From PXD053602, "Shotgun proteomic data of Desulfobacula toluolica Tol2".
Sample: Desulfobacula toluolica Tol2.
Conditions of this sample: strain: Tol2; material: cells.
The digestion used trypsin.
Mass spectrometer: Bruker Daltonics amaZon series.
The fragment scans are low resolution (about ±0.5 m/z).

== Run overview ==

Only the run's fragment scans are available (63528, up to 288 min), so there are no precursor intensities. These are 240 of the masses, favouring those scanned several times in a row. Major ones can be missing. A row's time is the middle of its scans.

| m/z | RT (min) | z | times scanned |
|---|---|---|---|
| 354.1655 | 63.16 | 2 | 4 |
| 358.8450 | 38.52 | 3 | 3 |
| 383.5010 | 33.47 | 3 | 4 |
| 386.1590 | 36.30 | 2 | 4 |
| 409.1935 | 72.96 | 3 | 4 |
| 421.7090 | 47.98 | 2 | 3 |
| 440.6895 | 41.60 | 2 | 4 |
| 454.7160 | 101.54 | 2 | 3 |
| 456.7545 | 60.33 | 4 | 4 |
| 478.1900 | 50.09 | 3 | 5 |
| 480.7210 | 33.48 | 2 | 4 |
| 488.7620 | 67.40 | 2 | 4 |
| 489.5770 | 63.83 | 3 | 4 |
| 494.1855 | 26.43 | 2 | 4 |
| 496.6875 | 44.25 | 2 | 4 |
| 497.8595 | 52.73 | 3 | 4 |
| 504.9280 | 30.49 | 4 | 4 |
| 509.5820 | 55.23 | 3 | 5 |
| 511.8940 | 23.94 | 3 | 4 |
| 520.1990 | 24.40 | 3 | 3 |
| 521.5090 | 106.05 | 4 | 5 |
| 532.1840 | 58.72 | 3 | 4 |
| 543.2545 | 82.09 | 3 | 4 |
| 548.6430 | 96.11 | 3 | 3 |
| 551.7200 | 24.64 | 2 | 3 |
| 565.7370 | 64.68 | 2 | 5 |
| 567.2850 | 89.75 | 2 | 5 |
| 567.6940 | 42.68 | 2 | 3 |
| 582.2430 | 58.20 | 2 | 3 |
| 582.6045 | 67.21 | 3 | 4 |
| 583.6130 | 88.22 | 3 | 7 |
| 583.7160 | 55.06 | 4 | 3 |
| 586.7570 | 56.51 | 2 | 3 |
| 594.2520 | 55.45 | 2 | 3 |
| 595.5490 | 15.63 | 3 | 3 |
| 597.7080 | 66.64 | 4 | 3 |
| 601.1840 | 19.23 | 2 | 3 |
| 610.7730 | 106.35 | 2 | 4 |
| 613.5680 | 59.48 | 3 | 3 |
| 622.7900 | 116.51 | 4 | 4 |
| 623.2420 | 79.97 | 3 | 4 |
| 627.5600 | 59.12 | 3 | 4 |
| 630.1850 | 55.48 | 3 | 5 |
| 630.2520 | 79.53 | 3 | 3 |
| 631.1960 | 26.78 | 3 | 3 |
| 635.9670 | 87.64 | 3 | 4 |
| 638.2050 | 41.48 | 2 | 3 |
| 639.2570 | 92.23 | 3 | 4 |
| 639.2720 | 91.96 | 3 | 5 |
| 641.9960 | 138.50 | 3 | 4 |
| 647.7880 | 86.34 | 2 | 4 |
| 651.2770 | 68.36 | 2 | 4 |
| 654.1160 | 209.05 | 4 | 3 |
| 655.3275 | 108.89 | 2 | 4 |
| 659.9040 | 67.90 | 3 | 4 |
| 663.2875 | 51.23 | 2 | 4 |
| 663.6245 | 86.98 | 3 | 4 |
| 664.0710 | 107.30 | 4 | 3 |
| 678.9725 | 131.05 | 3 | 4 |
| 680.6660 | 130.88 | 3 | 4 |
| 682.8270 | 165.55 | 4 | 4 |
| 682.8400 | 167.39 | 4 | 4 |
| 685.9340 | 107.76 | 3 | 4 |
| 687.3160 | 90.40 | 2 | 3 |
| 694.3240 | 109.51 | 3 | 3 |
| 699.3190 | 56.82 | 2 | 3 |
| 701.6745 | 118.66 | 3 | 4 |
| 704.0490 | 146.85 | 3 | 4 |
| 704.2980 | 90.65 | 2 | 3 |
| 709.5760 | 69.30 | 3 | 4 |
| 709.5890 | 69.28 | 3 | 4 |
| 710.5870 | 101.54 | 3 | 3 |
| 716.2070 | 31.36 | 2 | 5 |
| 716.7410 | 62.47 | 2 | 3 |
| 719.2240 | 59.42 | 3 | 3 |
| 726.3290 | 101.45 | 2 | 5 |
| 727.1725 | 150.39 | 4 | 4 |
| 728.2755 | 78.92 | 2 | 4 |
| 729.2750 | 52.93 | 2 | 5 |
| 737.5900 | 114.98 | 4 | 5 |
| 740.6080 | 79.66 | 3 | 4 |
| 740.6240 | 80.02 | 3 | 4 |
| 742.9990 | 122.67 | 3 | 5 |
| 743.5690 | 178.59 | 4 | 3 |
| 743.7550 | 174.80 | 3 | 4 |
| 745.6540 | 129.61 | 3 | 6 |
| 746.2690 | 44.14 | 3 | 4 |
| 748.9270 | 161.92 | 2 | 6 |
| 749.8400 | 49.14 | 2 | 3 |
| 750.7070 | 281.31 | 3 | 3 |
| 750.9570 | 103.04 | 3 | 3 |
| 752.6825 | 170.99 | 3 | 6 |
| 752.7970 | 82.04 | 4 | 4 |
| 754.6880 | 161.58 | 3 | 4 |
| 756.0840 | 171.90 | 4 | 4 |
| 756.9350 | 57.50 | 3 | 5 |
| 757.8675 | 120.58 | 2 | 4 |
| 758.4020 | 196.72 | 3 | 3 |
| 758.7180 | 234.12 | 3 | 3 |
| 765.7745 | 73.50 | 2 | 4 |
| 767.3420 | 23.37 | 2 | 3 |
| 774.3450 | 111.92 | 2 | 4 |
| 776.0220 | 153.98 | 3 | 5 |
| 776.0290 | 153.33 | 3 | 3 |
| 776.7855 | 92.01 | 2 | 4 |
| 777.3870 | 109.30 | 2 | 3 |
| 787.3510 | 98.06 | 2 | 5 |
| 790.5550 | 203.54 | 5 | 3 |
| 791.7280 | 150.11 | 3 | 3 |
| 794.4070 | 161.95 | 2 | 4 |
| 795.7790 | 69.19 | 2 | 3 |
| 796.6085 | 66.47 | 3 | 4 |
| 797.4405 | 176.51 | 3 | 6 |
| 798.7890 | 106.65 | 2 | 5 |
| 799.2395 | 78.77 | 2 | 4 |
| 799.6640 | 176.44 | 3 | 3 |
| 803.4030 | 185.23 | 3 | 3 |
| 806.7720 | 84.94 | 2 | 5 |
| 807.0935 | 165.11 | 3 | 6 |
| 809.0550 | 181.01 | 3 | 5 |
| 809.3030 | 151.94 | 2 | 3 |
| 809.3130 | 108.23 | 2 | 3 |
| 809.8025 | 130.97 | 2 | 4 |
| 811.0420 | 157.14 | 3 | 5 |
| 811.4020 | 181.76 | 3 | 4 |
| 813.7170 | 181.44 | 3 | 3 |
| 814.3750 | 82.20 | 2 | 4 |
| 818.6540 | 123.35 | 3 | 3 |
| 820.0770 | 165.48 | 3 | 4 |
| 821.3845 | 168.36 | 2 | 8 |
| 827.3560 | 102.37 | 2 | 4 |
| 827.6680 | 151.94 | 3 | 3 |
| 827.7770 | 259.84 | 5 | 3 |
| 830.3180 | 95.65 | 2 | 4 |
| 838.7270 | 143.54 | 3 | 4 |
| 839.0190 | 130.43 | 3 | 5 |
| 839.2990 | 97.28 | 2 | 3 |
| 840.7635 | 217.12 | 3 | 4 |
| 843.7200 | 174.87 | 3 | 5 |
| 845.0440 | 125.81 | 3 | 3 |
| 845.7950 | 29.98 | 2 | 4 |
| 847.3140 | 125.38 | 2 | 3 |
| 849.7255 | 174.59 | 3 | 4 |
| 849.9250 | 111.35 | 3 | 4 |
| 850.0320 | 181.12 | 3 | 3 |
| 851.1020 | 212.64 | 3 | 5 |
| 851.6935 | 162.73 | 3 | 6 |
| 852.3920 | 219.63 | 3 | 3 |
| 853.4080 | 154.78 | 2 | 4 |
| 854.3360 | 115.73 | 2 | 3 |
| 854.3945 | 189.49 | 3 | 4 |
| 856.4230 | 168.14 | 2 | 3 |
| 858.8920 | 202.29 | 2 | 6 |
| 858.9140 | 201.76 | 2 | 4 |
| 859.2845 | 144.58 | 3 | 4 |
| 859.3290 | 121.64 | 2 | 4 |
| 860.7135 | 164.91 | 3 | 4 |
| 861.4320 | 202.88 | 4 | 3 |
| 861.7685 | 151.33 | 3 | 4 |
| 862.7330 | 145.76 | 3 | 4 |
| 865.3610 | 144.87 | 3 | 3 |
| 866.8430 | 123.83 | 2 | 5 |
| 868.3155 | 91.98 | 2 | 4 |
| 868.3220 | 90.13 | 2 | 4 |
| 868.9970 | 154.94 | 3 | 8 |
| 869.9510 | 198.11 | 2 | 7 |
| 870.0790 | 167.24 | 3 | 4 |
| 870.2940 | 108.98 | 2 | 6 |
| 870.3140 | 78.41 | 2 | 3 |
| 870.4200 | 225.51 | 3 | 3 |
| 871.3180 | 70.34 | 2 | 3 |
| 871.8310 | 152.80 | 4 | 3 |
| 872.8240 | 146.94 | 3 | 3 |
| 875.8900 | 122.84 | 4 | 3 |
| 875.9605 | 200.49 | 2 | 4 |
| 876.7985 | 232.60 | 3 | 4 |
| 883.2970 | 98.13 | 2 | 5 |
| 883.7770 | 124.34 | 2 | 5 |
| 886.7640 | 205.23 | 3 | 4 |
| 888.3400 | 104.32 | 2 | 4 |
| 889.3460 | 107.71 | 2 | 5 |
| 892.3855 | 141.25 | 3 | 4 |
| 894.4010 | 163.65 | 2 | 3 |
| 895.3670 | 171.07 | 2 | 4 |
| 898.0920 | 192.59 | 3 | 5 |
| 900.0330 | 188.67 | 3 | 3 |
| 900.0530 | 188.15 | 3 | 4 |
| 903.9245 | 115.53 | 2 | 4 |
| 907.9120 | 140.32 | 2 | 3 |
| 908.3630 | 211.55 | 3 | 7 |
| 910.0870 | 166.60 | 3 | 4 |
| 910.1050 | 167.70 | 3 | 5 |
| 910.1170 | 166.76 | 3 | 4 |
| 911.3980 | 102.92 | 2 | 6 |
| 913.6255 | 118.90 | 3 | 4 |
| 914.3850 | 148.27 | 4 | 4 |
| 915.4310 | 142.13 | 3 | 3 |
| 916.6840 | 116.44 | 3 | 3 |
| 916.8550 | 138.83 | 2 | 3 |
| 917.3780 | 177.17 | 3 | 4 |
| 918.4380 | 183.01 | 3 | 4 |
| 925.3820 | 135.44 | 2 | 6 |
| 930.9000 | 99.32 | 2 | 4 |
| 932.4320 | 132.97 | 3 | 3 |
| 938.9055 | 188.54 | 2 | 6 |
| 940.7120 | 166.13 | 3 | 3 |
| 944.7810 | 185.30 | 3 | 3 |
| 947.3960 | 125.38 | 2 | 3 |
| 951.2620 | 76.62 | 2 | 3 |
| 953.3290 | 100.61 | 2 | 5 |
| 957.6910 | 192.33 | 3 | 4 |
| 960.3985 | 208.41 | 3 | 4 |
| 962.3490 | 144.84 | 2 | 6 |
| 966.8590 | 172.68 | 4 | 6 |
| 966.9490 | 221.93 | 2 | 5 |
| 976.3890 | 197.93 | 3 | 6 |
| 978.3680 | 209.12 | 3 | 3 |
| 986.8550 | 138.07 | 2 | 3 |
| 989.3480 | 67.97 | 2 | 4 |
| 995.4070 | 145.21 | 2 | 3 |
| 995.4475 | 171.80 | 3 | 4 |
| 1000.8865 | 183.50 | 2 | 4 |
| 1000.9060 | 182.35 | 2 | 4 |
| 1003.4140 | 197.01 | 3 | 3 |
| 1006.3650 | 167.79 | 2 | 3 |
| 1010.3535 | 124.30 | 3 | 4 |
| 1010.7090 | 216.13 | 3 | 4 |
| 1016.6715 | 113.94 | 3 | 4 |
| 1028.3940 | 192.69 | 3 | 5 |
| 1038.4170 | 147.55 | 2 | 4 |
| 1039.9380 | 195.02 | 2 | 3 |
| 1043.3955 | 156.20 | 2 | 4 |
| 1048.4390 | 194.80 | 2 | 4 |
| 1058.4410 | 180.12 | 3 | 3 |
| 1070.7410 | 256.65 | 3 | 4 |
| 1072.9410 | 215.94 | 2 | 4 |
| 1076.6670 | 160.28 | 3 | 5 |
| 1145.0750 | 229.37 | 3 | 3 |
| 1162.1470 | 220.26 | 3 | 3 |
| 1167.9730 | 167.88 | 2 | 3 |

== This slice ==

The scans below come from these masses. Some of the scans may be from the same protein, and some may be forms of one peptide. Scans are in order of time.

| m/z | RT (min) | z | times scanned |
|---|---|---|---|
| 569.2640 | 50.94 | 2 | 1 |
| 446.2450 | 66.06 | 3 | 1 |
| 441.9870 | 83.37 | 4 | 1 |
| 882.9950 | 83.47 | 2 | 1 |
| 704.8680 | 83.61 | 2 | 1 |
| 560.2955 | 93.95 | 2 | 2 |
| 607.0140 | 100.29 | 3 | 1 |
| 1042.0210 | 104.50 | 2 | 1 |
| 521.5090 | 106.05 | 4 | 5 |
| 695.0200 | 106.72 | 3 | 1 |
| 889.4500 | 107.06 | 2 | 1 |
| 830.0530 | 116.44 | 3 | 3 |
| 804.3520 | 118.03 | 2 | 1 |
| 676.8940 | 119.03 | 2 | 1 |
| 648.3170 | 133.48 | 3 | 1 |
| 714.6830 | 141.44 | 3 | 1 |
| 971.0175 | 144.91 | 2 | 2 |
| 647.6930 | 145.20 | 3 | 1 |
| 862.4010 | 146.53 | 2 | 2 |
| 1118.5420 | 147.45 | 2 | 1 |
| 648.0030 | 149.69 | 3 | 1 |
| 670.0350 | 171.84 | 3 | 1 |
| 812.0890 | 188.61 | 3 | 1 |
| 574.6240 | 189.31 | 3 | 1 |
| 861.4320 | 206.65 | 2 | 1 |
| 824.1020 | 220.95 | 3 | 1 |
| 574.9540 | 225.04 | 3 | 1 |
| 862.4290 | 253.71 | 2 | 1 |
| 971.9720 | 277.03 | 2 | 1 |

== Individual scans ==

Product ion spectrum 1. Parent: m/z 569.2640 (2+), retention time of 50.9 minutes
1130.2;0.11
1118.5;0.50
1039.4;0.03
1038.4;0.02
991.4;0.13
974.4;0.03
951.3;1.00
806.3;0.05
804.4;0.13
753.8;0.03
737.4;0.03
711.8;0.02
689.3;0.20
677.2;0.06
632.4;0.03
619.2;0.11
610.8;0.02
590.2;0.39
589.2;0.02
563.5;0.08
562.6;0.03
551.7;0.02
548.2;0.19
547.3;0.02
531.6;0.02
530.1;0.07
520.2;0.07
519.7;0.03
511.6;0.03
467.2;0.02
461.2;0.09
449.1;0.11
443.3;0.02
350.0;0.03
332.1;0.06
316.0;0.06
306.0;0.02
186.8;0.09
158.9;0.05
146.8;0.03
Likeliest peptide: VSFDVEEGQK (very high)
Source protein: CspA2: major cold shock protein (cspA2, K0NEX0)
Peak labels:
m/z 146.8: y1
m/z 186.8: b2
m/z 306.0: a3
m/z 316.0: b3-H2O
m/z 332.1: y3
m/z 449.1: b4
m/z 461.2: y4
m/z 519.7: y9^2
m/z 530.1: b5-H2O
m/z 548.2: b5
m/z 590.2: y5
m/z 677.2: b6
m/z 689.3: y6
m/z 804.4: y7
m/z 806.3: b7
m/z 951.3: y8
m/z 974.4: b9-NH3
m/z 991.4: b9
m/z 1038.4: y9

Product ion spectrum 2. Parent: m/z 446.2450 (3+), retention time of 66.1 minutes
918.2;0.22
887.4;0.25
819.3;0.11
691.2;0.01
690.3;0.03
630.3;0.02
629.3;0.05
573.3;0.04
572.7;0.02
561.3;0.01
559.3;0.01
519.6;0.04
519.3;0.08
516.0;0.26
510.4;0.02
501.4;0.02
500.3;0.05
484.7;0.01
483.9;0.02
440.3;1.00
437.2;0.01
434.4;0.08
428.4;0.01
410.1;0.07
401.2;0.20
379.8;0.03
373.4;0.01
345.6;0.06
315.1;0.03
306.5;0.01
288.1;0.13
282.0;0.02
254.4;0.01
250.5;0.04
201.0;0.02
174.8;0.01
Likeliest peptide: EAVAHAEEVLLR (very high)
Source protein: Pal: predicted phenylalanine ammonia-lyase (pal, K0N7R8)
Peak labels:
m/z 288.1: y2
m/z 315.1: y5^2
m/z 345.6: b7-H2O^2
m/z 401.2: y3
m/z 410.1: b8-H2O^2
m/z 440.3: parent-H2O^3
m/z 483.9: y8^2
m/z 500.3: y4
m/z 501.4: y4 M+1
m/z 519.3: y9^2
m/z 629.3: y5
m/z 630.3: y5 M+1
m/z 690.3: b7-H2O
m/z 691.2: b7-H2O M+1
m/z 819.3: b8-H2O

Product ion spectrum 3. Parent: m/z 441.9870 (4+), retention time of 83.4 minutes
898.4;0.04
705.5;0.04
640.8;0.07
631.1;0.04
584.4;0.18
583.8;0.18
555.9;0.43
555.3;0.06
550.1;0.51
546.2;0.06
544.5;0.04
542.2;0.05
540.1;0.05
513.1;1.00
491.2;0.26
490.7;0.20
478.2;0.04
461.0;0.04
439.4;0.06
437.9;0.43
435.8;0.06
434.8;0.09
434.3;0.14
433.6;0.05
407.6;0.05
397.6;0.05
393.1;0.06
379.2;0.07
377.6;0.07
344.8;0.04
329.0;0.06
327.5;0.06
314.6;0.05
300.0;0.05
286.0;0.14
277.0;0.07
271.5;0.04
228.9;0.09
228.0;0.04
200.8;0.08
Likeliest peptide: VEKEIGELLIVHEKE (very high)
Source protein: Pal: predicted phenylalanine ammonia-lyase (pal, K0N7R8)
Peak labels:
m/z 228.9: b2
m/z 434.3: y7^2
m/z 437.9: parent-H2O^4
m/z 491.2: y8^2
m/z 513.1: y13^3
m/z 542.2: y4
m/z 550.1: y14-H2O^3
m/z 555.3: y9^2
m/z 583.8: y10^2
m/z 898.4: b8

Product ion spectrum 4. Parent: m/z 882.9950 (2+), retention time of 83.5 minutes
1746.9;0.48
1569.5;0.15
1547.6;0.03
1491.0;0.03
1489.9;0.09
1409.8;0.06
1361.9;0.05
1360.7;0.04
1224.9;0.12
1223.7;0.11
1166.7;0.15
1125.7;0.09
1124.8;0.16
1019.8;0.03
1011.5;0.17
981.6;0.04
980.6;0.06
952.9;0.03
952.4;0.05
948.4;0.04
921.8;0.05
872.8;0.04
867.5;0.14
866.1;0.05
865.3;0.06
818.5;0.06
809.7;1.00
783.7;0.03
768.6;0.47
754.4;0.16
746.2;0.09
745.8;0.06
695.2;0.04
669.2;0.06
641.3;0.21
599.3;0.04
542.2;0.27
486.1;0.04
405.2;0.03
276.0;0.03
Likeliest peptide: VEKEIGELLIVHEKE (very high)
Source protein: Pal: predicted phenylalanine ammonia-lyase (pal, K0N7R8)
Peak labels:
m/z 405.2: y3
m/z 486.1: b4
m/z 542.2: y4
m/z 599.3: b5
m/z 641.3: y5
m/z 754.4: y6
m/z 768.6: y13^2
m/z 809.7: b14^2
m/z 867.5: y7
m/z 980.6: y8
m/z 981.6: y8 M+1
m/z 1011.5: b9
m/z 1124.8: b10
m/z 1125.7: b10 M+1
m/z 1166.7: y10
m/z 1223.7: b11
m/z 1360.7: b12
m/z 1489.9: b13
m/z 1491.0: b13 M+1

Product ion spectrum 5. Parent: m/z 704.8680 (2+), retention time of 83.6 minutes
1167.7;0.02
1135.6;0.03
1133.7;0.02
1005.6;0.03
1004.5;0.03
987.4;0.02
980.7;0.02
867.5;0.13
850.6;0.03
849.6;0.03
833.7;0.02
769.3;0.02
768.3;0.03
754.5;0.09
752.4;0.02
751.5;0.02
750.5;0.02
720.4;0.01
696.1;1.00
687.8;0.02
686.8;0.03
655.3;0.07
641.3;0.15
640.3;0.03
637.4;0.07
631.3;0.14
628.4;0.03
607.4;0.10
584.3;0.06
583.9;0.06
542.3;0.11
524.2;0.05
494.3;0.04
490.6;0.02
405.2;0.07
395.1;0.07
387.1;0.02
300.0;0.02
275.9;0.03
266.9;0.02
Against scan 4, the neutral mass is about 356.25 Da lighter. The peaks in common include scan 4's y3, y5, y6 and y8. Shifted by that mass: scan 4's b9 to 655.3 (b6 here), b10 to 768.3 (b7 here), b12 to 1004.5 (b9 here), b13 to 1133.7 (b10 here).
Likeliest peptide: EIGELLIVHEKE (very high)
Source protein: Pal: predicted phenylalanine ammonia-lyase (pal, K0N7R8)
Peak labels:
m/z 387.1: y3-H2O
m/z 405.2: y3
m/z 542.3: y4 or b5
m/z 583.9: y10^2
m/z 631.3: b11^2 or y11-H2O^2
m/z 637.4: b6-H2O
m/z 640.3: y11^2
m/z 641.3: y5
m/z 655.3: b6
m/z 696.1: parent-H2O^2
m/z 750.5: b7-H2O
m/z 754.5: y6
m/z 768.3: b7
m/z 867.5: b8 or y7
m/z 980.7: y8
m/z 1004.5: b9
m/z 1133.7: b10

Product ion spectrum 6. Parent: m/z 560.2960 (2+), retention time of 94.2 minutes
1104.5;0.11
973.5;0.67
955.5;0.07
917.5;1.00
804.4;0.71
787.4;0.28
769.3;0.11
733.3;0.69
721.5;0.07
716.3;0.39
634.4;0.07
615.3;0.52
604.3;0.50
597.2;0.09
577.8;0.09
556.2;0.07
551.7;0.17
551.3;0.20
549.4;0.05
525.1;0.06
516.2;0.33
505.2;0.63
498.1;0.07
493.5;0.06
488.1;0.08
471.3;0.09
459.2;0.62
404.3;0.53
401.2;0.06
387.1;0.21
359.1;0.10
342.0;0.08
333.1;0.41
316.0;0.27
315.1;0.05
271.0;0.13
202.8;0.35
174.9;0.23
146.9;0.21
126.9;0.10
Likeliest peptide: AMLAEVTAWK (very high)
Source protein: Conserved uncharacterized protein (TOL2_C00290, K0N202)
Peak labels:
m/z 146.9: y1
m/z 315.1: y2-H2O
m/z 316.0: b3
m/z 333.1: y2
m/z 359.1: a4
m/z 387.1: b4
m/z 404.3: y3
m/z 459.2: y8^2
m/z 488.1: y4-NH3 or a5
m/z 498.1: b5-H2O
m/z 505.2: y4
m/z 516.2: b5
m/z 551.3: parent-H2O^2
m/z 597.2: b6-H2O
m/z 604.3: y5
m/z 615.3: b6
m/z 716.3: b7
m/z 733.3: y6
m/z 769.3: b8-H2O
m/z 787.4: b8
m/z 804.4: y7
m/z 917.5: y8
m/z 955.5: b9-H2O
m/z 973.5: b9

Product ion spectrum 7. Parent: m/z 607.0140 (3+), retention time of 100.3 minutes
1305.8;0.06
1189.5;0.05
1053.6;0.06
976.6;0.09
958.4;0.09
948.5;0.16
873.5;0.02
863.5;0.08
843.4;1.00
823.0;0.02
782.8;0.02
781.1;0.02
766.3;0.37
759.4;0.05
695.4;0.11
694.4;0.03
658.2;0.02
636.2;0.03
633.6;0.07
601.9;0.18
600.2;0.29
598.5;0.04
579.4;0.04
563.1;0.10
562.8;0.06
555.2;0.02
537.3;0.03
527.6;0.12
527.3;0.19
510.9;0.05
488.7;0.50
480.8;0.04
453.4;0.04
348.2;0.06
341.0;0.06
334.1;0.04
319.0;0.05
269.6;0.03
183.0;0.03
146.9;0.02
Likeliest peptide: KKEPVIAPIPEIDLEK (very high)
Source protein: CbiA4: predicted cobyrinic acid a,c-diamide synthase (cbiA4, K0NJ29)
Peak labels:
m/z 146.9: y1
m/z 348.2: b6^2
m/z 488.7: b9^2
m/z 527.3: y9^2
m/z 537.3: b10^2
m/z 563.1: y10^2
m/z 600.2: y5-NH3
m/z 601.9: b11^2
m/z 658.2: b12^2
m/z 695.4: b6
m/z 766.3: b7
m/z 843.4: y7
m/z 863.5: b8
m/z 976.6: b9
m/z 1053.6: y9

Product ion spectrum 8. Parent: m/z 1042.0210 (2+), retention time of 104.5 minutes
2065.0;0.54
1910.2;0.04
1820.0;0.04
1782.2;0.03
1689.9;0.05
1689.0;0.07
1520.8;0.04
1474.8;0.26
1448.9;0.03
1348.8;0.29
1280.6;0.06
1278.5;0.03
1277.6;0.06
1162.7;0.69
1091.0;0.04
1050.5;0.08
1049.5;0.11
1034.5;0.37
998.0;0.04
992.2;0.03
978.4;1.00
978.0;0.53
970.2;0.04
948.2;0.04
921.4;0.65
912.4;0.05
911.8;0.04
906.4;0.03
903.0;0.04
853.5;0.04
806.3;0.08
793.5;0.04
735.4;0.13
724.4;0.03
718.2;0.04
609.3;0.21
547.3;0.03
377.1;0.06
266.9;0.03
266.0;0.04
Likeliest peptide: KHEGIAVADIPVEDAYSIR (very high)
Source protein: Pal: predicted phenylalanine ammonia-lyase (pal, K0N7R8)
Peak labels:
m/z 266.0: b2
m/z 377.1: b3-H2O
m/z 547.3: b5-H2O
m/z 609.3: y5
m/z 735.4: b7
m/z 806.3: b8
m/z 853.5: y7
m/z 921.4: b9
m/z 978.4: y18^2
m/z 1034.5: b10
m/z 1049.5: y9
m/z 1050.5: y9 M+1
m/z 1162.7: y10
m/z 1277.6: y11
m/z 1278.5: y11 M+1
m/z 1348.8: y12
m/z 1474.8: b14
m/z 1689.0: y16
m/z 1689.9: y16 M+1

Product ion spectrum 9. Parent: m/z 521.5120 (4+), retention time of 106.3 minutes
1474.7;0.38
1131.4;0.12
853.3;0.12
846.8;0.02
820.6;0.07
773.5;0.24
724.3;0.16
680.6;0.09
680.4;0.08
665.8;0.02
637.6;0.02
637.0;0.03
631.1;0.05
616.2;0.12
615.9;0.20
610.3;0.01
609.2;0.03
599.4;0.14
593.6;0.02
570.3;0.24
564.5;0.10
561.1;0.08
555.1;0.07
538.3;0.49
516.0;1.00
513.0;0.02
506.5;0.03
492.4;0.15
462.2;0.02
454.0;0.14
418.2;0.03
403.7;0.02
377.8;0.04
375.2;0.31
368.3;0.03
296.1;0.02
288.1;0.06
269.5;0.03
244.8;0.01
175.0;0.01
Same neutral mass as scan 8, at another charge, but 2 min later. Recurring here: that scan's b14, y5 and y7.
Likeliest peptide: KHEGIAVADIPVEDAYSIR (very high)
Source protein: Pal: predicted phenylalanine ammonia-lyase (pal, K0N7R8)
Peak labels:
m/z 175.0: y1
m/z 269.5: y4^2
m/z 288.1: y2
m/z 368.3: b7^2
m/z 375.2: y3
m/z 377.8: b11^3
m/z 418.2: y7-H2O^2
m/z 454.0: b13^3
m/z 492.4: b14^3
m/z 516.0: b15^3
m/z 538.3: y4
m/z 570.3: b16^3
m/z 599.4: b17^3
m/z 609.2: y5
m/z 610.3: y5 M+1
m/z 615.9: b12^2
m/z 637.0: b18^3
m/z 680.6: b13^2
m/z 724.3: y6
m/z 773.5: b15^2
m/z 853.3: y7
m/z 1131.4: b11
m/z 1474.7: b14

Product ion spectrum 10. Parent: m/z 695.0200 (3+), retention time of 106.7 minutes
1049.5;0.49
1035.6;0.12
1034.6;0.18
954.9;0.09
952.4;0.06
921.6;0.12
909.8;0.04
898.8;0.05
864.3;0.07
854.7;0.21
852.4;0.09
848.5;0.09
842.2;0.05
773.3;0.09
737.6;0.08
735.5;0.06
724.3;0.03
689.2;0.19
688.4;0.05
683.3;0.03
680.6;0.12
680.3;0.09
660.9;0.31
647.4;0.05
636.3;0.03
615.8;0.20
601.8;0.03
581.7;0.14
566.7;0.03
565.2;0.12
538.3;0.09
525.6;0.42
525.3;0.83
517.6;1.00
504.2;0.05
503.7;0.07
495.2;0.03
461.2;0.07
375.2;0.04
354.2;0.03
The same neutral mass as scan 8, at another charge, but 2 min later. Shared peaks include that scan's b7, b9, b10 and y9.
Likeliest peptide: KHEGIAVADIPVEDAYSIR (very high)
Source protein: Pal: predicted phenylalanine ammonia-lyase (pal, K0N7R8)
Peak labels:
m/z 375.2: y3
m/z 461.2: b9^2
m/z 517.6: b10^2
m/z 525.3: y9^2
m/z 538.3: y4
m/z 565.2: b5
m/z 581.7: y10^2
m/z 615.8: b12^2
m/z 636.3: b6
m/z 680.6: b13^2
m/z 689.2: parent-H2O^3
m/z 735.5: b7
m/z 737.6: b14^2
m/z 773.3: b15^2
m/z 909.8: y17^2
m/z 921.6: b9
m/z 952.4: y8
m/z 954.9: b18^2
m/z 1034.6: b10
m/z 1035.6: b10 M+1
m/z 1049.5: y9

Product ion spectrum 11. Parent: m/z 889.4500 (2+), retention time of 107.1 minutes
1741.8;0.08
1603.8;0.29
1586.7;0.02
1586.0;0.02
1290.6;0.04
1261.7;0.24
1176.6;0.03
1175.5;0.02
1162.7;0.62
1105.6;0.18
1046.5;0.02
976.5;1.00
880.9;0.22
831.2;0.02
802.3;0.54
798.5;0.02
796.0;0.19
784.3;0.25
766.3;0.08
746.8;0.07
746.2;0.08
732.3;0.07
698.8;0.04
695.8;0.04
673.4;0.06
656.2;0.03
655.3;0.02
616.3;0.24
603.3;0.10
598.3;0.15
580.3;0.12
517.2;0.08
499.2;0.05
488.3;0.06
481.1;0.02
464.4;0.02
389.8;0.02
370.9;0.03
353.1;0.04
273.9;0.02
Likeliest peptide: SVTTQVGEPFEDTLVR (very high)
Source protein: Pal: predicted phenylalanine ammonia-lyase (pal, K0N7R8)
Peak labels:
m/z 488.3: y4
m/z 499.2: b5-H2O
m/z 517.2: b5
m/z 598.3: b6-H2O
m/z 603.3: y5
m/z 616.3: b6
m/z 655.3: b7-H2O
m/z 656.2: b7-NH3
m/z 673.4: b7
m/z 695.8: y12^2
m/z 732.3: y6
m/z 746.2: y13^2
m/z 784.3: b8-H2O
m/z 802.3: b8
m/z 976.5: y8
m/z 1046.5: b10
m/z 1105.6: y9
m/z 1162.7: y10
m/z 1175.5: b11
m/z 1261.7: y11
m/z 1290.6: b12
m/z 1586.7: b15-NH3
m/z 1603.8: b15

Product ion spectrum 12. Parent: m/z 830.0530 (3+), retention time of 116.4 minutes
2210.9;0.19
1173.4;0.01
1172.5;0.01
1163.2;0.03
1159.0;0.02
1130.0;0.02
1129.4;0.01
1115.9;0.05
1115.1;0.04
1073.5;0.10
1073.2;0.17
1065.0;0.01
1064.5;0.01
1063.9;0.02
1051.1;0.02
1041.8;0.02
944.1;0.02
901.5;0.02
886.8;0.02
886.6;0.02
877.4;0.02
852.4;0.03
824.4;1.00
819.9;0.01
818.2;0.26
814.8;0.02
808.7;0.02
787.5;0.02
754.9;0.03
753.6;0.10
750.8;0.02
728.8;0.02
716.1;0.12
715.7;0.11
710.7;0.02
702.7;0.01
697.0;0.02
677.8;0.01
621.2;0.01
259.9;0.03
Likeliest peptide: ETLPYLDHDKVYIDHMEELK (high)
Source protein: Pal: predicted phenylalanine ammonia-lyase (pal, K0N7R8)
Peak labels:
m/z 716.1: y17^3
m/z 753.6: y18^3
m/z 787.5: y19^3
m/z 824.4: parent-H2O^3
m/z 852.4: b14^2
m/z 877.4: y14-H2O^2
m/z 901.5: y7
m/z 1073.2: y17^2
m/z 1115.1: b18^2
m/z 1130.0: y18^2
m/z 2210.9: b18-H2O

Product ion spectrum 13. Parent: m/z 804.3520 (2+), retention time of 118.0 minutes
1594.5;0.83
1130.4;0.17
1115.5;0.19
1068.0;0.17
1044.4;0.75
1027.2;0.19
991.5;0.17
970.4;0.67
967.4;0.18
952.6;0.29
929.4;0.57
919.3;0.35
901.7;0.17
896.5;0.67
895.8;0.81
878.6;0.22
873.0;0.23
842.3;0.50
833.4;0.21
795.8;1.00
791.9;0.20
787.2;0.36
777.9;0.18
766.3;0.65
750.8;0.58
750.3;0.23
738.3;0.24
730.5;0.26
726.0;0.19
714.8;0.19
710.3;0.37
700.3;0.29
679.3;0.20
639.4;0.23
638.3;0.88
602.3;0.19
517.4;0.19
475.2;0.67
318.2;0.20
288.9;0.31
Likeliest peptide: TSFDLDYQYWNR (very high)
Source protein: Conserved uncharacterized protein (TOL2_C07730, K0NDG7)
Peak labels:
m/z 318.2: b3-H2O
m/z 475.2: y3
m/z 638.3: y4
m/z 639.4: y4 M+1
m/z 679.3: b6
m/z 710.3: y10^2
m/z 766.3: y5
m/z 842.3: b7
m/z 929.4: y6
m/z 970.4: b8
m/z 1044.4: y7
m/z 1115.5: b9-H2O

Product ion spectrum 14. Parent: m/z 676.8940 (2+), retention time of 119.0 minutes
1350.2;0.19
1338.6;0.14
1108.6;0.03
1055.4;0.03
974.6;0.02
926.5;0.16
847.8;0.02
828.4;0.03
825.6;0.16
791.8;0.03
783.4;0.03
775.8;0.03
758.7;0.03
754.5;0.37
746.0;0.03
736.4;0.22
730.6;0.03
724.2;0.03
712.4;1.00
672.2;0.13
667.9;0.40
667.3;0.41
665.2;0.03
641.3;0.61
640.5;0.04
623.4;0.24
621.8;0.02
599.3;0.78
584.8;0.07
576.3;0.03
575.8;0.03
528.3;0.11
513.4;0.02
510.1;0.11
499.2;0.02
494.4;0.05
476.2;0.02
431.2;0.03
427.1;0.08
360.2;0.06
Likeliest peptide: LALETIIPAANVK (very high)
Source protein: Conserved uncharacterized protein (TOL2_C00480, K0NF11)
Peak labels:
m/z 360.2: y3
m/z 427.1: b4
m/z 431.2: y4
m/z 510.1: b5-H2O
m/z 528.3: b5
m/z 575.8: y11-H2O^2
m/z 584.8: y11^2
m/z 599.3: y6
m/z 623.4: b6-H2O
m/z 641.3: b6
m/z 667.9: parent-H2O^2
m/z 712.4: y7
m/z 736.4: b7-H2O
m/z 754.5: b7
m/z 825.6: y8
m/z 926.5: y9
m/z 1055.4: y10

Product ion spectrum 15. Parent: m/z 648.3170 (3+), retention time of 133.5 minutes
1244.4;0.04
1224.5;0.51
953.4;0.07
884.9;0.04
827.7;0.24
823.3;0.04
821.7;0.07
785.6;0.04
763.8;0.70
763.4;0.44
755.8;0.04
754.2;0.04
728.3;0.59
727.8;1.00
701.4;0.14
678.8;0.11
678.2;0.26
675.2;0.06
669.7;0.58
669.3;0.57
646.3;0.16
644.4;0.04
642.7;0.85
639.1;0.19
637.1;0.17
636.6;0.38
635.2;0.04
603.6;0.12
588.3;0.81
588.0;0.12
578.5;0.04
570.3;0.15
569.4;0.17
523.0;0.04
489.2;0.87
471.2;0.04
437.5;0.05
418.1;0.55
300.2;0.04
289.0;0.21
Likeliest peptide: MGLMGGQFMTTSLVAENR (very high)
Source protein: Pal: predicted phenylalanine ammonia-lyase (pal, K0N7R8)
Peak labels:
m/z 289.0: y2
m/z 418.1: y3
m/z 471.2: y4-H2O
m/z 489.2: y4
m/z 569.4: b11-H2O^2
m/z 578.5: b11^2
m/z 588.3: y5
m/z 635.2: y11^2
m/z 642.7: parent-H2O^3
m/z 669.3: b13-H2O^2
m/z 675.2: b7
m/z 678.2: b13^2
m/z 701.4: y6
m/z 728.3: b14^2
m/z 754.2: b15-H2O^2
m/z 755.8: y14^2
m/z 763.8: b15^2
m/z 821.7: y15^2
m/z 827.7: b16^2
m/z 884.9: b17^2
m/z 953.4: b9
m/z 1224.5: b12-H2O

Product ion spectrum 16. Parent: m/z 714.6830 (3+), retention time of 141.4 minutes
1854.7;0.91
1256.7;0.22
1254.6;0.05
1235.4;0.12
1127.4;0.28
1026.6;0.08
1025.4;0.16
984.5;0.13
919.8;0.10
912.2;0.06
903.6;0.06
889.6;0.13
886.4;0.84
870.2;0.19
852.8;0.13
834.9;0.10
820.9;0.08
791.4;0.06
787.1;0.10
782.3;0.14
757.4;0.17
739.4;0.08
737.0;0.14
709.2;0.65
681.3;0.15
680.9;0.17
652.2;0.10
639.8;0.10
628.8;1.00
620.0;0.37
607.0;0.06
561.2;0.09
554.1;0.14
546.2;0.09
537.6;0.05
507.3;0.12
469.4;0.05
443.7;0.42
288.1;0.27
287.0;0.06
Likeliest peptide: FRPSFFPFTEPSAEVDIR (very high)
Source protein: Phenylalanine--tRNA ligase alpha subunit (pheS, K0ND14)
Peak labels:
m/z 287.0: b2-NH3
m/z 288.1: y2
m/z 443.7: y8^2
m/z 620.0: b10-H2O^2
m/z 628.8: b10^2
m/z 680.9: y12^2
m/z 782.3: b6
m/z 820.9: b14^2
m/z 870.2: b15^2
m/z 886.4: y8
m/z 919.8: y16^2
m/z 984.5: b17^2
m/z 1127.4: b9
m/z 1256.7: b10
m/z 1854.7: b16

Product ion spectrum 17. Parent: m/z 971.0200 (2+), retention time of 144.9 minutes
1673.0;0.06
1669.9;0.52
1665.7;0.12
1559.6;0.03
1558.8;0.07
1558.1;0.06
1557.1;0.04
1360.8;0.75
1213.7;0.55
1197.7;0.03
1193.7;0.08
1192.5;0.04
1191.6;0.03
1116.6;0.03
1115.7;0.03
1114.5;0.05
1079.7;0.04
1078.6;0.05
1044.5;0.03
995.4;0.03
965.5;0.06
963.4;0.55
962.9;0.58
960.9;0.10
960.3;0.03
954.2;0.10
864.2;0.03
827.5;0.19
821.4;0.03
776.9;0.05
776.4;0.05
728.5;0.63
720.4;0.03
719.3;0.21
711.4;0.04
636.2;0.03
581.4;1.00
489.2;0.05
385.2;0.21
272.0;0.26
Likeliest peptide: IYLDMINNHVFPVIPR (very high)
Source protein: Pal: predicted phenylalanine ammonia-lyase (pal, K0N7R8)
Peak labels:
m/z 272.0: y2
m/z 385.2: y3
m/z 581.4: y5
m/z 711.4: y6-NH3
m/z 719.3: y12^2
m/z 728.5: y6
m/z 776.4: y13^2
m/z 827.5: y7
m/z 962.9: parent-NH3^2
m/z 1078.6: y9
m/z 1079.7: y9 M+1
m/z 1114.5: b9
m/z 1213.7: b10
m/z 1360.8: b11
m/z 1669.9: b14

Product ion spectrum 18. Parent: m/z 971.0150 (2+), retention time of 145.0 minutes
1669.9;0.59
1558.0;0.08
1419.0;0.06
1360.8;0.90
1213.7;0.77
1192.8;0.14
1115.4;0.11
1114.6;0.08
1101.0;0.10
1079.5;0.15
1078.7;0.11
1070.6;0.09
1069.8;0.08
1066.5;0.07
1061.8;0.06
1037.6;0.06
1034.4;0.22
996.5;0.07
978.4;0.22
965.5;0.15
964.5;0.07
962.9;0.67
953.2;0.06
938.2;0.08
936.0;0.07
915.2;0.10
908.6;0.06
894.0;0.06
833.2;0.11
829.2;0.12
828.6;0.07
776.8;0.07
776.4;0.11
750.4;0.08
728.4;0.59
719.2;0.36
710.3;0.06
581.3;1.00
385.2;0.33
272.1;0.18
The same precursor as scan 17 and at about the same time. Shared peaks include that scan's b14, y2, y3, y5, y6, y9, y12^2 and y13^2.
Likeliest peptide: IYLDMINNHVFPVIPR (very high)
Source protein: Pal: predicted phenylalanine ammonia-lyase (pal, K0N7R8)
Peak labels:
m/z 272.1: y2
m/z 385.2: y3
m/z 581.3: y5
m/z 719.2: y12^2
m/z 728.4: y6
m/z 776.4: y13^2
m/z 833.2: y14^2
m/z 962.9: parent-NH3^2
m/z 964.5: y8
m/z 1078.7: y9
m/z 1114.6: b9
m/z 1192.8: y10
m/z 1213.7: b10
m/z 1360.8: b11
m/z 1669.9: b14

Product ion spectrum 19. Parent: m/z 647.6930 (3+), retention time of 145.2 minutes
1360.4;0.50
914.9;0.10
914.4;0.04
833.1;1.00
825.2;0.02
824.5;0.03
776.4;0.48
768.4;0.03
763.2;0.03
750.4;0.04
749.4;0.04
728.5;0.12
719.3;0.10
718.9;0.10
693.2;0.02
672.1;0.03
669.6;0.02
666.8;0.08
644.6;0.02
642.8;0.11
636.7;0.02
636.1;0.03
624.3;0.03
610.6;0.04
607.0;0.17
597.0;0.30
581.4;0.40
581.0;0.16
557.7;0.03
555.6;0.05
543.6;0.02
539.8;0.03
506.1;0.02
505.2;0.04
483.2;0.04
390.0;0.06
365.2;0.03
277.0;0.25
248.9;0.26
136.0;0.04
Same neutral mass as scan 17, in a different charge state and at about the same time. Shared peaks include that scan's b11, y5, y6, y12^2 and y13^2.
Likeliest peptide: IYLDMINNHVFPVIPR (very high)
Source protein: Pal: predicted phenylalanine ammonia-lyase (pal, K0N7R8)
Peak labels:
m/z 136.0: Y immonium
m/z 248.9: a2
m/z 277.0: b2
m/z 390.0: b3
m/z 505.2: b4
m/z 539.8: y9^2
m/z 555.6: y14^3
m/z 557.7: b9^2
m/z 581.4: y5
m/z 597.0: y10^2
m/z 607.0: b10^2
m/z 636.1: b5
m/z 718.9: y12^2
m/z 728.5: y6
m/z 749.4: b6
m/z 776.4: y13^2
m/z 833.1: y14^2
m/z 914.9: y15^2
m/z 1360.4: b11

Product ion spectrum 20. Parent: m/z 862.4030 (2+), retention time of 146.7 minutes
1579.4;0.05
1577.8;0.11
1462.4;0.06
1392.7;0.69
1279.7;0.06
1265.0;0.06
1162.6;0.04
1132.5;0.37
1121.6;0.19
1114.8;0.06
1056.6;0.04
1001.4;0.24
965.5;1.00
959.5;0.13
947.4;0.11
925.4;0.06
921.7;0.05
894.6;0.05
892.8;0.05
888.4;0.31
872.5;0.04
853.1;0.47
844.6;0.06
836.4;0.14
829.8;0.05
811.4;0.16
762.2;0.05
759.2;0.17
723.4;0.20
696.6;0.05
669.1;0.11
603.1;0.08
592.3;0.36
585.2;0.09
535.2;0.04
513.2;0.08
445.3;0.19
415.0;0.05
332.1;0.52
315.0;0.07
Likeliest peptide: EAMEAAGVELMFLNAK (very high)
Source protein: Pal: predicted phenylalanine ammonia-lyase (pal, K0N7R8)
Peak labels:
m/z 332.1: b3 or y3
m/z 445.3: y4
m/z 585.2: b6-H2O
m/z 592.3: y5
m/z 603.1: b6
m/z 723.4: y6
m/z 759.2: b8
m/z 836.4: y7
m/z 853.1: parent-H2O^2
m/z 888.4: b9
m/z 947.4: y8-H2O
m/z 965.5: y8
m/z 1001.4: b10
m/z 1121.6: y10
m/z 1132.5: b11
m/z 1279.7: b12
m/z 1392.7: y13
m/z 1577.8: b15 or y15-NH3

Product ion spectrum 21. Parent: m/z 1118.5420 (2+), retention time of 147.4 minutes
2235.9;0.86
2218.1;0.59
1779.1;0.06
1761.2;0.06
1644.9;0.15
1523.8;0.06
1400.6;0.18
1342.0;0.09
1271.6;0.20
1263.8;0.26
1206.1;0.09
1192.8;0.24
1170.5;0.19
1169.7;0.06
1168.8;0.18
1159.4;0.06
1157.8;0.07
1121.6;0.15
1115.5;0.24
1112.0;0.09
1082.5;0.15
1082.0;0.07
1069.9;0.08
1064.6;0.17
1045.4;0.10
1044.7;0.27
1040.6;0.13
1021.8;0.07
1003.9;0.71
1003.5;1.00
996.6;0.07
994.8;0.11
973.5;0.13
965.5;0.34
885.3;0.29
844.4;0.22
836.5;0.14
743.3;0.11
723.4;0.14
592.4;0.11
Relative to scan 20, the neutral mass is about 512.28 Da heavier. Recurring here: that scan's y5, y6, y7, y8 and y10. Shifted by that mass: scan 20's b6 to 1115.5 (b11 here), b8 to 1271.6 (b13 here), b9 to 1400.6 (b14 here), b11 to 1644.9 (b16 here).
Likeliest peptide: VMPGKEAMEAAGVELMFLNAK (very high)
Source protein: Pal: predicted phenylalanine ammonia-lyase (pal, K0N7R8)
Peak labels:
m/z 592.4: y5
m/z 723.4: y6
m/z 836.5: y7
m/z 844.4: b8
m/z 965.5: y8
m/z 973.5: b9
m/z 1003.5: y19^2
m/z 1064.6: y9
m/z 1115.5: b11
m/z 1121.6: y10
m/z 1192.8: y11
m/z 1263.8: y12
m/z 1271.6: b13
m/z 1400.6: b14
m/z 1523.8: y14
m/z 1644.9: b16

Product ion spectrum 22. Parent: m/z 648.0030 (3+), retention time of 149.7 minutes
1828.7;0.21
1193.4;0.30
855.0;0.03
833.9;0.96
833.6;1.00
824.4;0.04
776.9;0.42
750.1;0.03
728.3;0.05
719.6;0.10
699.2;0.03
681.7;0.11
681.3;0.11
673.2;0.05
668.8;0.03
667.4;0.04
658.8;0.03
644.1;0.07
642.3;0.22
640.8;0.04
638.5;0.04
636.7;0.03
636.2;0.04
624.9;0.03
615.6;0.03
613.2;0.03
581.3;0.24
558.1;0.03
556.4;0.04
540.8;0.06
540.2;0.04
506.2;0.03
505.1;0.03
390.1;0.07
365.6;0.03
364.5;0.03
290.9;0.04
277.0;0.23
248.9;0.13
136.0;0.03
Relative to scan 19, the neutral mass is about 0.93 Da heavier. Shared peaks include scan 19's b4, b5, b9^2, y5, y6, y9^2, y13^2 and y14^2.
Likeliest peptide: IYLDMINN[Deamidated]HVFPVIPR (moderate); IYLDMIN[Deamidated]NHVFPVIPR (very low)
Source protein: Pal: predicted phenylalanine ammonia-lyase (pal, K0N7R8)
Peak labels, assuming the first:
m/z 136.0: Y immonium
m/z 248.9: a2
m/z 277.0: b2
m/z 364.5: y6^2
m/z 390.1: b3
m/z 505.1: b4
m/z 540.2: y9^2
m/z 558.1: b9^2
m/z 581.3: y5
m/z 636.2: b5
m/z 681.7: b11^2
m/z 719.6: y12^2
m/z 728.3: y6
m/z 776.9: y13^2
m/z 824.4: y14-H2O^2
m/z 833.6: y14^2
m/z 1193.4: y10
m/z 1828.7: y15

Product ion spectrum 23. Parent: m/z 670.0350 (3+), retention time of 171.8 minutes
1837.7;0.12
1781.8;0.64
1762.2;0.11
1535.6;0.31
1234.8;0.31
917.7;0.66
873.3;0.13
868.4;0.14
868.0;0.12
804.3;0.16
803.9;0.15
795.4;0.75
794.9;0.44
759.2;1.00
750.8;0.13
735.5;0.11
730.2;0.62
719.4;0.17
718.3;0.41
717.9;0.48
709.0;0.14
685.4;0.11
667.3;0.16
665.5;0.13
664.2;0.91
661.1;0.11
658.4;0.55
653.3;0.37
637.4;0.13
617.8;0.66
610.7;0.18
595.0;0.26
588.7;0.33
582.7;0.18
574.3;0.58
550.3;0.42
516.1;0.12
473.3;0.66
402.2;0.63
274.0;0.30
Likeliest peptide: ILPLIGQLEQEVTTAQVR (very high)
Source protein: Conserved uncharacterized protein (TOL2_C00290, K0N202)
Peak labels:
m/z 274.0: y2
m/z 402.2: y3
m/z 473.3: y4
m/z 516.1: y9^2
m/z 550.3: b5
m/z 574.3: y5
m/z 617.8: b11^2
m/z 637.4: y11^2
m/z 658.4: b12-H2O^2 or y6-NH3
m/z 664.2: parent-H2O^3
m/z 667.3: b12^2
m/z 709.0: b13-H2O^2
m/z 717.9: b13^2
m/z 730.2: y13^2
m/z 735.5: b7
m/z 794.9: b15-H2O^2
m/z 804.3: b15^2
m/z 868.4: b16^2
m/z 917.7: b17^2
m/z 1234.8: b11
m/z 1535.6: b14
m/z 1781.8: y16

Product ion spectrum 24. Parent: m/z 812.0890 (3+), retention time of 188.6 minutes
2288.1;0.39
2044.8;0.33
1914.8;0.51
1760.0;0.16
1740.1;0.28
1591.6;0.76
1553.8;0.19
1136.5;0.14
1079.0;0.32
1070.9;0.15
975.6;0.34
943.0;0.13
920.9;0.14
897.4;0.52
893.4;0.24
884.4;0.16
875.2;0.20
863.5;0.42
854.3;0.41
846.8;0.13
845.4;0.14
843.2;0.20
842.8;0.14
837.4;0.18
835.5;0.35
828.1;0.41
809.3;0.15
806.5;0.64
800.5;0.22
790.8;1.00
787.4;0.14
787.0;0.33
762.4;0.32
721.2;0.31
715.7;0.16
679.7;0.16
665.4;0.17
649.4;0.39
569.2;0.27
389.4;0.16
Likeliest peptide: PIKENTLILDGYTLTLEELMK (high)
Source protein: Pal: predicted phenylalanine ammonia-lyase (pal, K0N7R8)
Peak labels:
m/z 569.2: b10^2
m/z 649.4: y5 or y11^2
m/z 665.4: b6-H2O
m/z 679.7: b12^2
m/z 721.2: b13-H2O^2
m/z 762.4: y6
m/z 806.5: parent-H2O^3
m/z 828.1: b15-H2O^2
m/z 837.4: b15^2
m/z 845.4: y7-H2O
m/z 863.5: y7
m/z 884.4: b16-H2O^2
m/z 893.4: b16^2
m/z 1079.0: b19^2
m/z 1553.8: b14-H2O
m/z 1914.8: b17
m/z 2288.1: b20

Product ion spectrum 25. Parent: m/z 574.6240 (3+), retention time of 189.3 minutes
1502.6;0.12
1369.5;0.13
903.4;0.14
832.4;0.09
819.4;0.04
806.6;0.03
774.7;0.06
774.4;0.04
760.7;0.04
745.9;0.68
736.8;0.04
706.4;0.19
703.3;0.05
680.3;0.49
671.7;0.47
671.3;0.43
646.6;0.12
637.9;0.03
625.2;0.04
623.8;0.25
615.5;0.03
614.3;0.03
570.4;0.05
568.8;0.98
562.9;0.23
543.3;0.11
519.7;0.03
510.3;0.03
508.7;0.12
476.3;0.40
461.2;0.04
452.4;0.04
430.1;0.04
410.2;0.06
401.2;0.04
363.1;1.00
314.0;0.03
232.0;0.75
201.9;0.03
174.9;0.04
Likeliest peptide: NSDIIAAFAIETLMGR (very high)
Source protein: Pal: predicted phenylalanine ammonia-lyase (pal, K0N7R8)
Peak labels:
m/z 232.0: y2
m/z 363.1: y3
m/z 410.2: y7^2
m/z 430.1: b4
m/z 452.4: b9^2
m/z 476.3: y4
m/z 508.7: b10^2
m/z 510.3: y9-H2O^2
m/z 543.3: b5
m/z 568.8: parent-H2O^3
m/z 614.3: b6
m/z 623.8: b12^2
m/z 637.9: y12-H2O^2
m/z 646.6: y12^2
m/z 671.7: b13-H2O^2
m/z 680.3: b13^2
m/z 703.3: y13^2
m/z 706.4: y6
m/z 736.8: b14-H2O^2
m/z 745.9: b14^2
m/z 774.4: b15^2
m/z 819.4: y7
m/z 832.4: b8
m/z 903.4: b9

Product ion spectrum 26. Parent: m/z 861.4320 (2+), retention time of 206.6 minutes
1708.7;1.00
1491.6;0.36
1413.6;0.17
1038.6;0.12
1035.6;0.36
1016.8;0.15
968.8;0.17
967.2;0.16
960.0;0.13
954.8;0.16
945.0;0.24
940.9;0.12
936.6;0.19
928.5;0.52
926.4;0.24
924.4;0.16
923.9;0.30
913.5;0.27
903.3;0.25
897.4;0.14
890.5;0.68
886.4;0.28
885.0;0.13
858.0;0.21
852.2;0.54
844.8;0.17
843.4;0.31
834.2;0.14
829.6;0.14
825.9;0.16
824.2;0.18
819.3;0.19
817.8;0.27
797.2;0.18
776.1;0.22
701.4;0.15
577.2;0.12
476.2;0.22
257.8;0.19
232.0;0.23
Same neutral mass as scan 25, at another charge, but 17 min later. Recurring here: scan 25's b9, y2, y4 and y7.
Likeliest peptide: NSDIIAAFAIETLMGR (high)
Source protein: Pal: predicted phenylalanine ammonia-lyase (pal, K0N7R8)
Peak labels:
m/z 232.0: y2
m/z 476.2: y4
m/z 577.2: y5
m/z 819.3: y7
m/z 852.2: parent-H2O^2
m/z 886.4: b9-NH3
m/z 890.5: y8
m/z 903.3: b9

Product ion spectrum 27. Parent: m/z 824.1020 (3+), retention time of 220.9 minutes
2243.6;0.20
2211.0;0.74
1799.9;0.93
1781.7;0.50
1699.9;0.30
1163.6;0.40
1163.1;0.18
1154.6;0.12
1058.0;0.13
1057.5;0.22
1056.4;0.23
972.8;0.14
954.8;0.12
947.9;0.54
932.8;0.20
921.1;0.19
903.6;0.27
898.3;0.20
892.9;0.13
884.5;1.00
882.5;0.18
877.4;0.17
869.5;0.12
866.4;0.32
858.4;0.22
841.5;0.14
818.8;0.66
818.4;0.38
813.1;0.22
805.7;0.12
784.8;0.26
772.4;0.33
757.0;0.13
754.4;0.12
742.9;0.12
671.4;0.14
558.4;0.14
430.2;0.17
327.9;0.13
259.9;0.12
Likeliest peptide: LLTGSDLAIDEQELSLTLQAVLK (high)
Source protein: Pal: predicted phenylalanine ammonia-lyase (pal, K0N7R8)
Peak labels:
m/z 259.9: y2
m/z 430.2: y4
m/z 558.4: y5
m/z 671.4: y6
m/z 754.4: y7-H2O or b8-NH3
m/z 772.4: y7
m/z 818.4: parent-H2O^3
m/z 866.4: b9-H2O
m/z 877.4: y16-NH3^2 or y16-H2O^2
m/z 884.5: b9
m/z 947.9: b18-H2O^2
m/z 1056.4: b20^2
m/z 1699.9: y15
m/z 1799.9: b17
m/z 2211.0: b21

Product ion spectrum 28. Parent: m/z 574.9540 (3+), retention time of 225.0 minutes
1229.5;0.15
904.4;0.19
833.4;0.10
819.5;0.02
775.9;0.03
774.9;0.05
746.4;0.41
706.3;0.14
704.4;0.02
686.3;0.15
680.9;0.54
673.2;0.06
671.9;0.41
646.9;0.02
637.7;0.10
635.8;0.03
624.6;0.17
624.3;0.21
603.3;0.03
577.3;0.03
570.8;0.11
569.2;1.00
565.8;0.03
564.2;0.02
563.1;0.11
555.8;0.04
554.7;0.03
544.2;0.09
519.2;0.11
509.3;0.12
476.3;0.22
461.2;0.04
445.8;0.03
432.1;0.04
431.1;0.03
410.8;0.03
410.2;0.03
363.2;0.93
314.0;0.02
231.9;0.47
Against scan 25, this peptide measures about 0.99 Da heavier. Recurring here: that scan's b15^2, y2, y3, y4, y6, y7, y7^2 and y12^2.
Likeliest peptide: N[Deamidated]SDIIAAFAIETLMGR (high)
Source protein: Pal: predicted phenylalanine ammonia-lyase (pal, K0N7R8)
Peak labels:
m/z 231.9: y2
m/z 363.2: y3
m/z 410.2: y7^2
m/z 431.1: b4
m/z 445.8: y8^2
m/z 476.3: y4
m/z 509.3: b10^2
m/z 519.2: y9^2
m/z 544.2: b5
m/z 554.7: y10^2
m/z 569.2: parent-H2O^3
m/z 577.3: y5
m/z 624.3: b12^2
m/z 637.7: y12-H2O^2
m/z 646.9: y12^2
m/z 671.9: b13-H2O^2
m/z 680.9: b13^2
m/z 686.3: b7
m/z 706.3: y6
m/z 746.4: b14^2
m/z 774.9: b15^2
m/z 819.5: y7
m/z 833.4: b8
m/z 904.4: b9

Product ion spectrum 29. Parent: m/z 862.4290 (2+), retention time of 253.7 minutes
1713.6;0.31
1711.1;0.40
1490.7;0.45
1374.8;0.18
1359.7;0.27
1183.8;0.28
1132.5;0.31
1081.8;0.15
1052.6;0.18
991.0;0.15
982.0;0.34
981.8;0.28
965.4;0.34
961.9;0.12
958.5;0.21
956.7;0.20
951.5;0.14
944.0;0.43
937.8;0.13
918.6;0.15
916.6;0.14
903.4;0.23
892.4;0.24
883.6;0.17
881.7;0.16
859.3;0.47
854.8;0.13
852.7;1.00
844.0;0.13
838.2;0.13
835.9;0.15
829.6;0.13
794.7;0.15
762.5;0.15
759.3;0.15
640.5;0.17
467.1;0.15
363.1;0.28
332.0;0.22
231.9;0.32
Same precursor as scan 20, but 107 min later. The peaks in common include that scan's b8, b11 and y8.
Likeliest peptide: EAMEAAGVELMFLNAK (high)
Source protein: Pal: predicted phenylalanine ammonia-lyase (pal, K0N7R8)
Peak labels:
m/z 332.0: b3 or y3
m/z 759.3: b8
m/z 762.5: y14^2
m/z 965.4: y8
m/z 1132.5: b11

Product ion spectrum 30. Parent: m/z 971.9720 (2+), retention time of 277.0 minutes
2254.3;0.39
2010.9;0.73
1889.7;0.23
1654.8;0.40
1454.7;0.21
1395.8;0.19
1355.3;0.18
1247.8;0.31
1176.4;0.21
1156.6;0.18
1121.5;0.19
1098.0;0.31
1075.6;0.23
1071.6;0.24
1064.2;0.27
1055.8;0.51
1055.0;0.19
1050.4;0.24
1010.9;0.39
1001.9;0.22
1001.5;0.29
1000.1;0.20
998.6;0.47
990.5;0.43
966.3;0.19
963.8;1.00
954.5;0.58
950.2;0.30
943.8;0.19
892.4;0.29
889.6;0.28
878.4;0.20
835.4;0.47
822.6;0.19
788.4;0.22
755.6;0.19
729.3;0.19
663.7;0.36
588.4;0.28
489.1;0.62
Likeliest peptide: MGLMGGQFMTTSLVAENR (very high)
Source protein: Pal: predicted phenylalanine ammonia-lyase (pal, K0N7R8)
Peak labels:
m/z 489.1: y4
m/z 588.4: y5
m/z 788.4: y7
m/z 878.4: y16^2
m/z 889.6: y8
m/z 990.5: y9
m/z 1121.5: y10
m/z 1454.7: b14
m/z 1654.8: b16

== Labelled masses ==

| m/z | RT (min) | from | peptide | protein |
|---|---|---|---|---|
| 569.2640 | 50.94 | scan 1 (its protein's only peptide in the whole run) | VSFDVEEGQK | cspA2 (rests on one peptide) |
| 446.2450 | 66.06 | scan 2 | EAVAHAEEVLLR | pal |
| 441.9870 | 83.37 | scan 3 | VEKEIGELLIVHEKE | pal |
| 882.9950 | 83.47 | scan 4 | VEKEIGELLIVHEKE | pal |
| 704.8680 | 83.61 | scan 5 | EIGELLIVHEKE | pal |
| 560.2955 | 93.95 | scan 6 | AMLAEVTAWK | Conserved uncharacterized protein (K0N202) |
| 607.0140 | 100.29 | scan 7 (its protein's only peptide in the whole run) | KKEPVIAPIPEIDLEK | cbiA4 (rests on one peptide) |
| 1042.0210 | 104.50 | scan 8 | KHEGIAVADIPVEDAYSIR | pal |
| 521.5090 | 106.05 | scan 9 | KHEGIAVADIPVEDAYSIR | pal |
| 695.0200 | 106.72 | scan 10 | KHEGIAVADIPVEDAYSIR | pal |
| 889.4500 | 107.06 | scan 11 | SVTTQVGEPFEDTLVR | pal |
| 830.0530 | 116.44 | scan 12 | ETLPYLDHDKVYIDHMEELK | pal |
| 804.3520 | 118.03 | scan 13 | TSFDLDYQYWNR | Conserved uncharacterized protein (K0NDG7) |
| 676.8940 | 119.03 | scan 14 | LALETIIPAANVK | Conserved uncharacterized protein (K0NF11) |
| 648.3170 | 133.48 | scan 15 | MGLMGGQFMTTSLVAENR | pal |
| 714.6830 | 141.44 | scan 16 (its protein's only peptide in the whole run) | FRPSFFPFTEPSAEVDIR | pheS (rests on one peptide) |
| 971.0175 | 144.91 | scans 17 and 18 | IYLDMINNHVFPVIPR | pal |
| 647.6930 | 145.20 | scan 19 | IYLDMINNHVFPVIPR | pal |
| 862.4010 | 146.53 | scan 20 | EAMEAAGVELMFLNAK | pal |
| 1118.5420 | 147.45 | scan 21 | VMPGKEAMEAAGVELMFLNAK | pal |
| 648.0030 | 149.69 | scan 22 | IYLDMINN[Deamidated]HVFPVIPR (site uncertain) | pal |
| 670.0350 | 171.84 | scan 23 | ILPLIGQLEQEVTTAQVR | Conserved uncharacterized protein (K0N202) |
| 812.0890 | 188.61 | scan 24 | PIKENTLILDGYTLTLEELMK | pal |
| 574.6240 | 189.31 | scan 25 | NSDIIAAFAIETLMGR | pal |
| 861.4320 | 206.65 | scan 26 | NSDIIAAFAIETLMGR | pal |
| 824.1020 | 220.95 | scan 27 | LLTGSDLAIDEQELSLTLQAVLK | pal |
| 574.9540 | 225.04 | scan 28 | N[Deamidated]SDIIAAFAIETLMGR | pal |
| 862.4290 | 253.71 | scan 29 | EAMEAAGVELMFLNAK | pal |
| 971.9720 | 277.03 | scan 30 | MGLMGGQFMTTSLVAENR | pal |

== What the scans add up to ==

- Scans 2, 3, 4, 5, 8, 9, 10, 11, 12, 15, 17, 18, 19, 20, 21, 22, 24, 25, 26, 27, 28, 29 and 30: 13 peptides of Pal: predicted phenylalanine ammonia-lyase (pal, K0N7R8). These scans cover residues 2-22, 88-103, 127-142, 174-194, 223-238, 265-306, 317-328, 404-421, 495-514 and 526-540 of its 540 residues.
- Scans 6 and 23: 2 peptides of Conserved uncharacterized protein (TOL2_C00290, K0N202). These scans cover residues 9-18 and 39-56 of its 100 residues.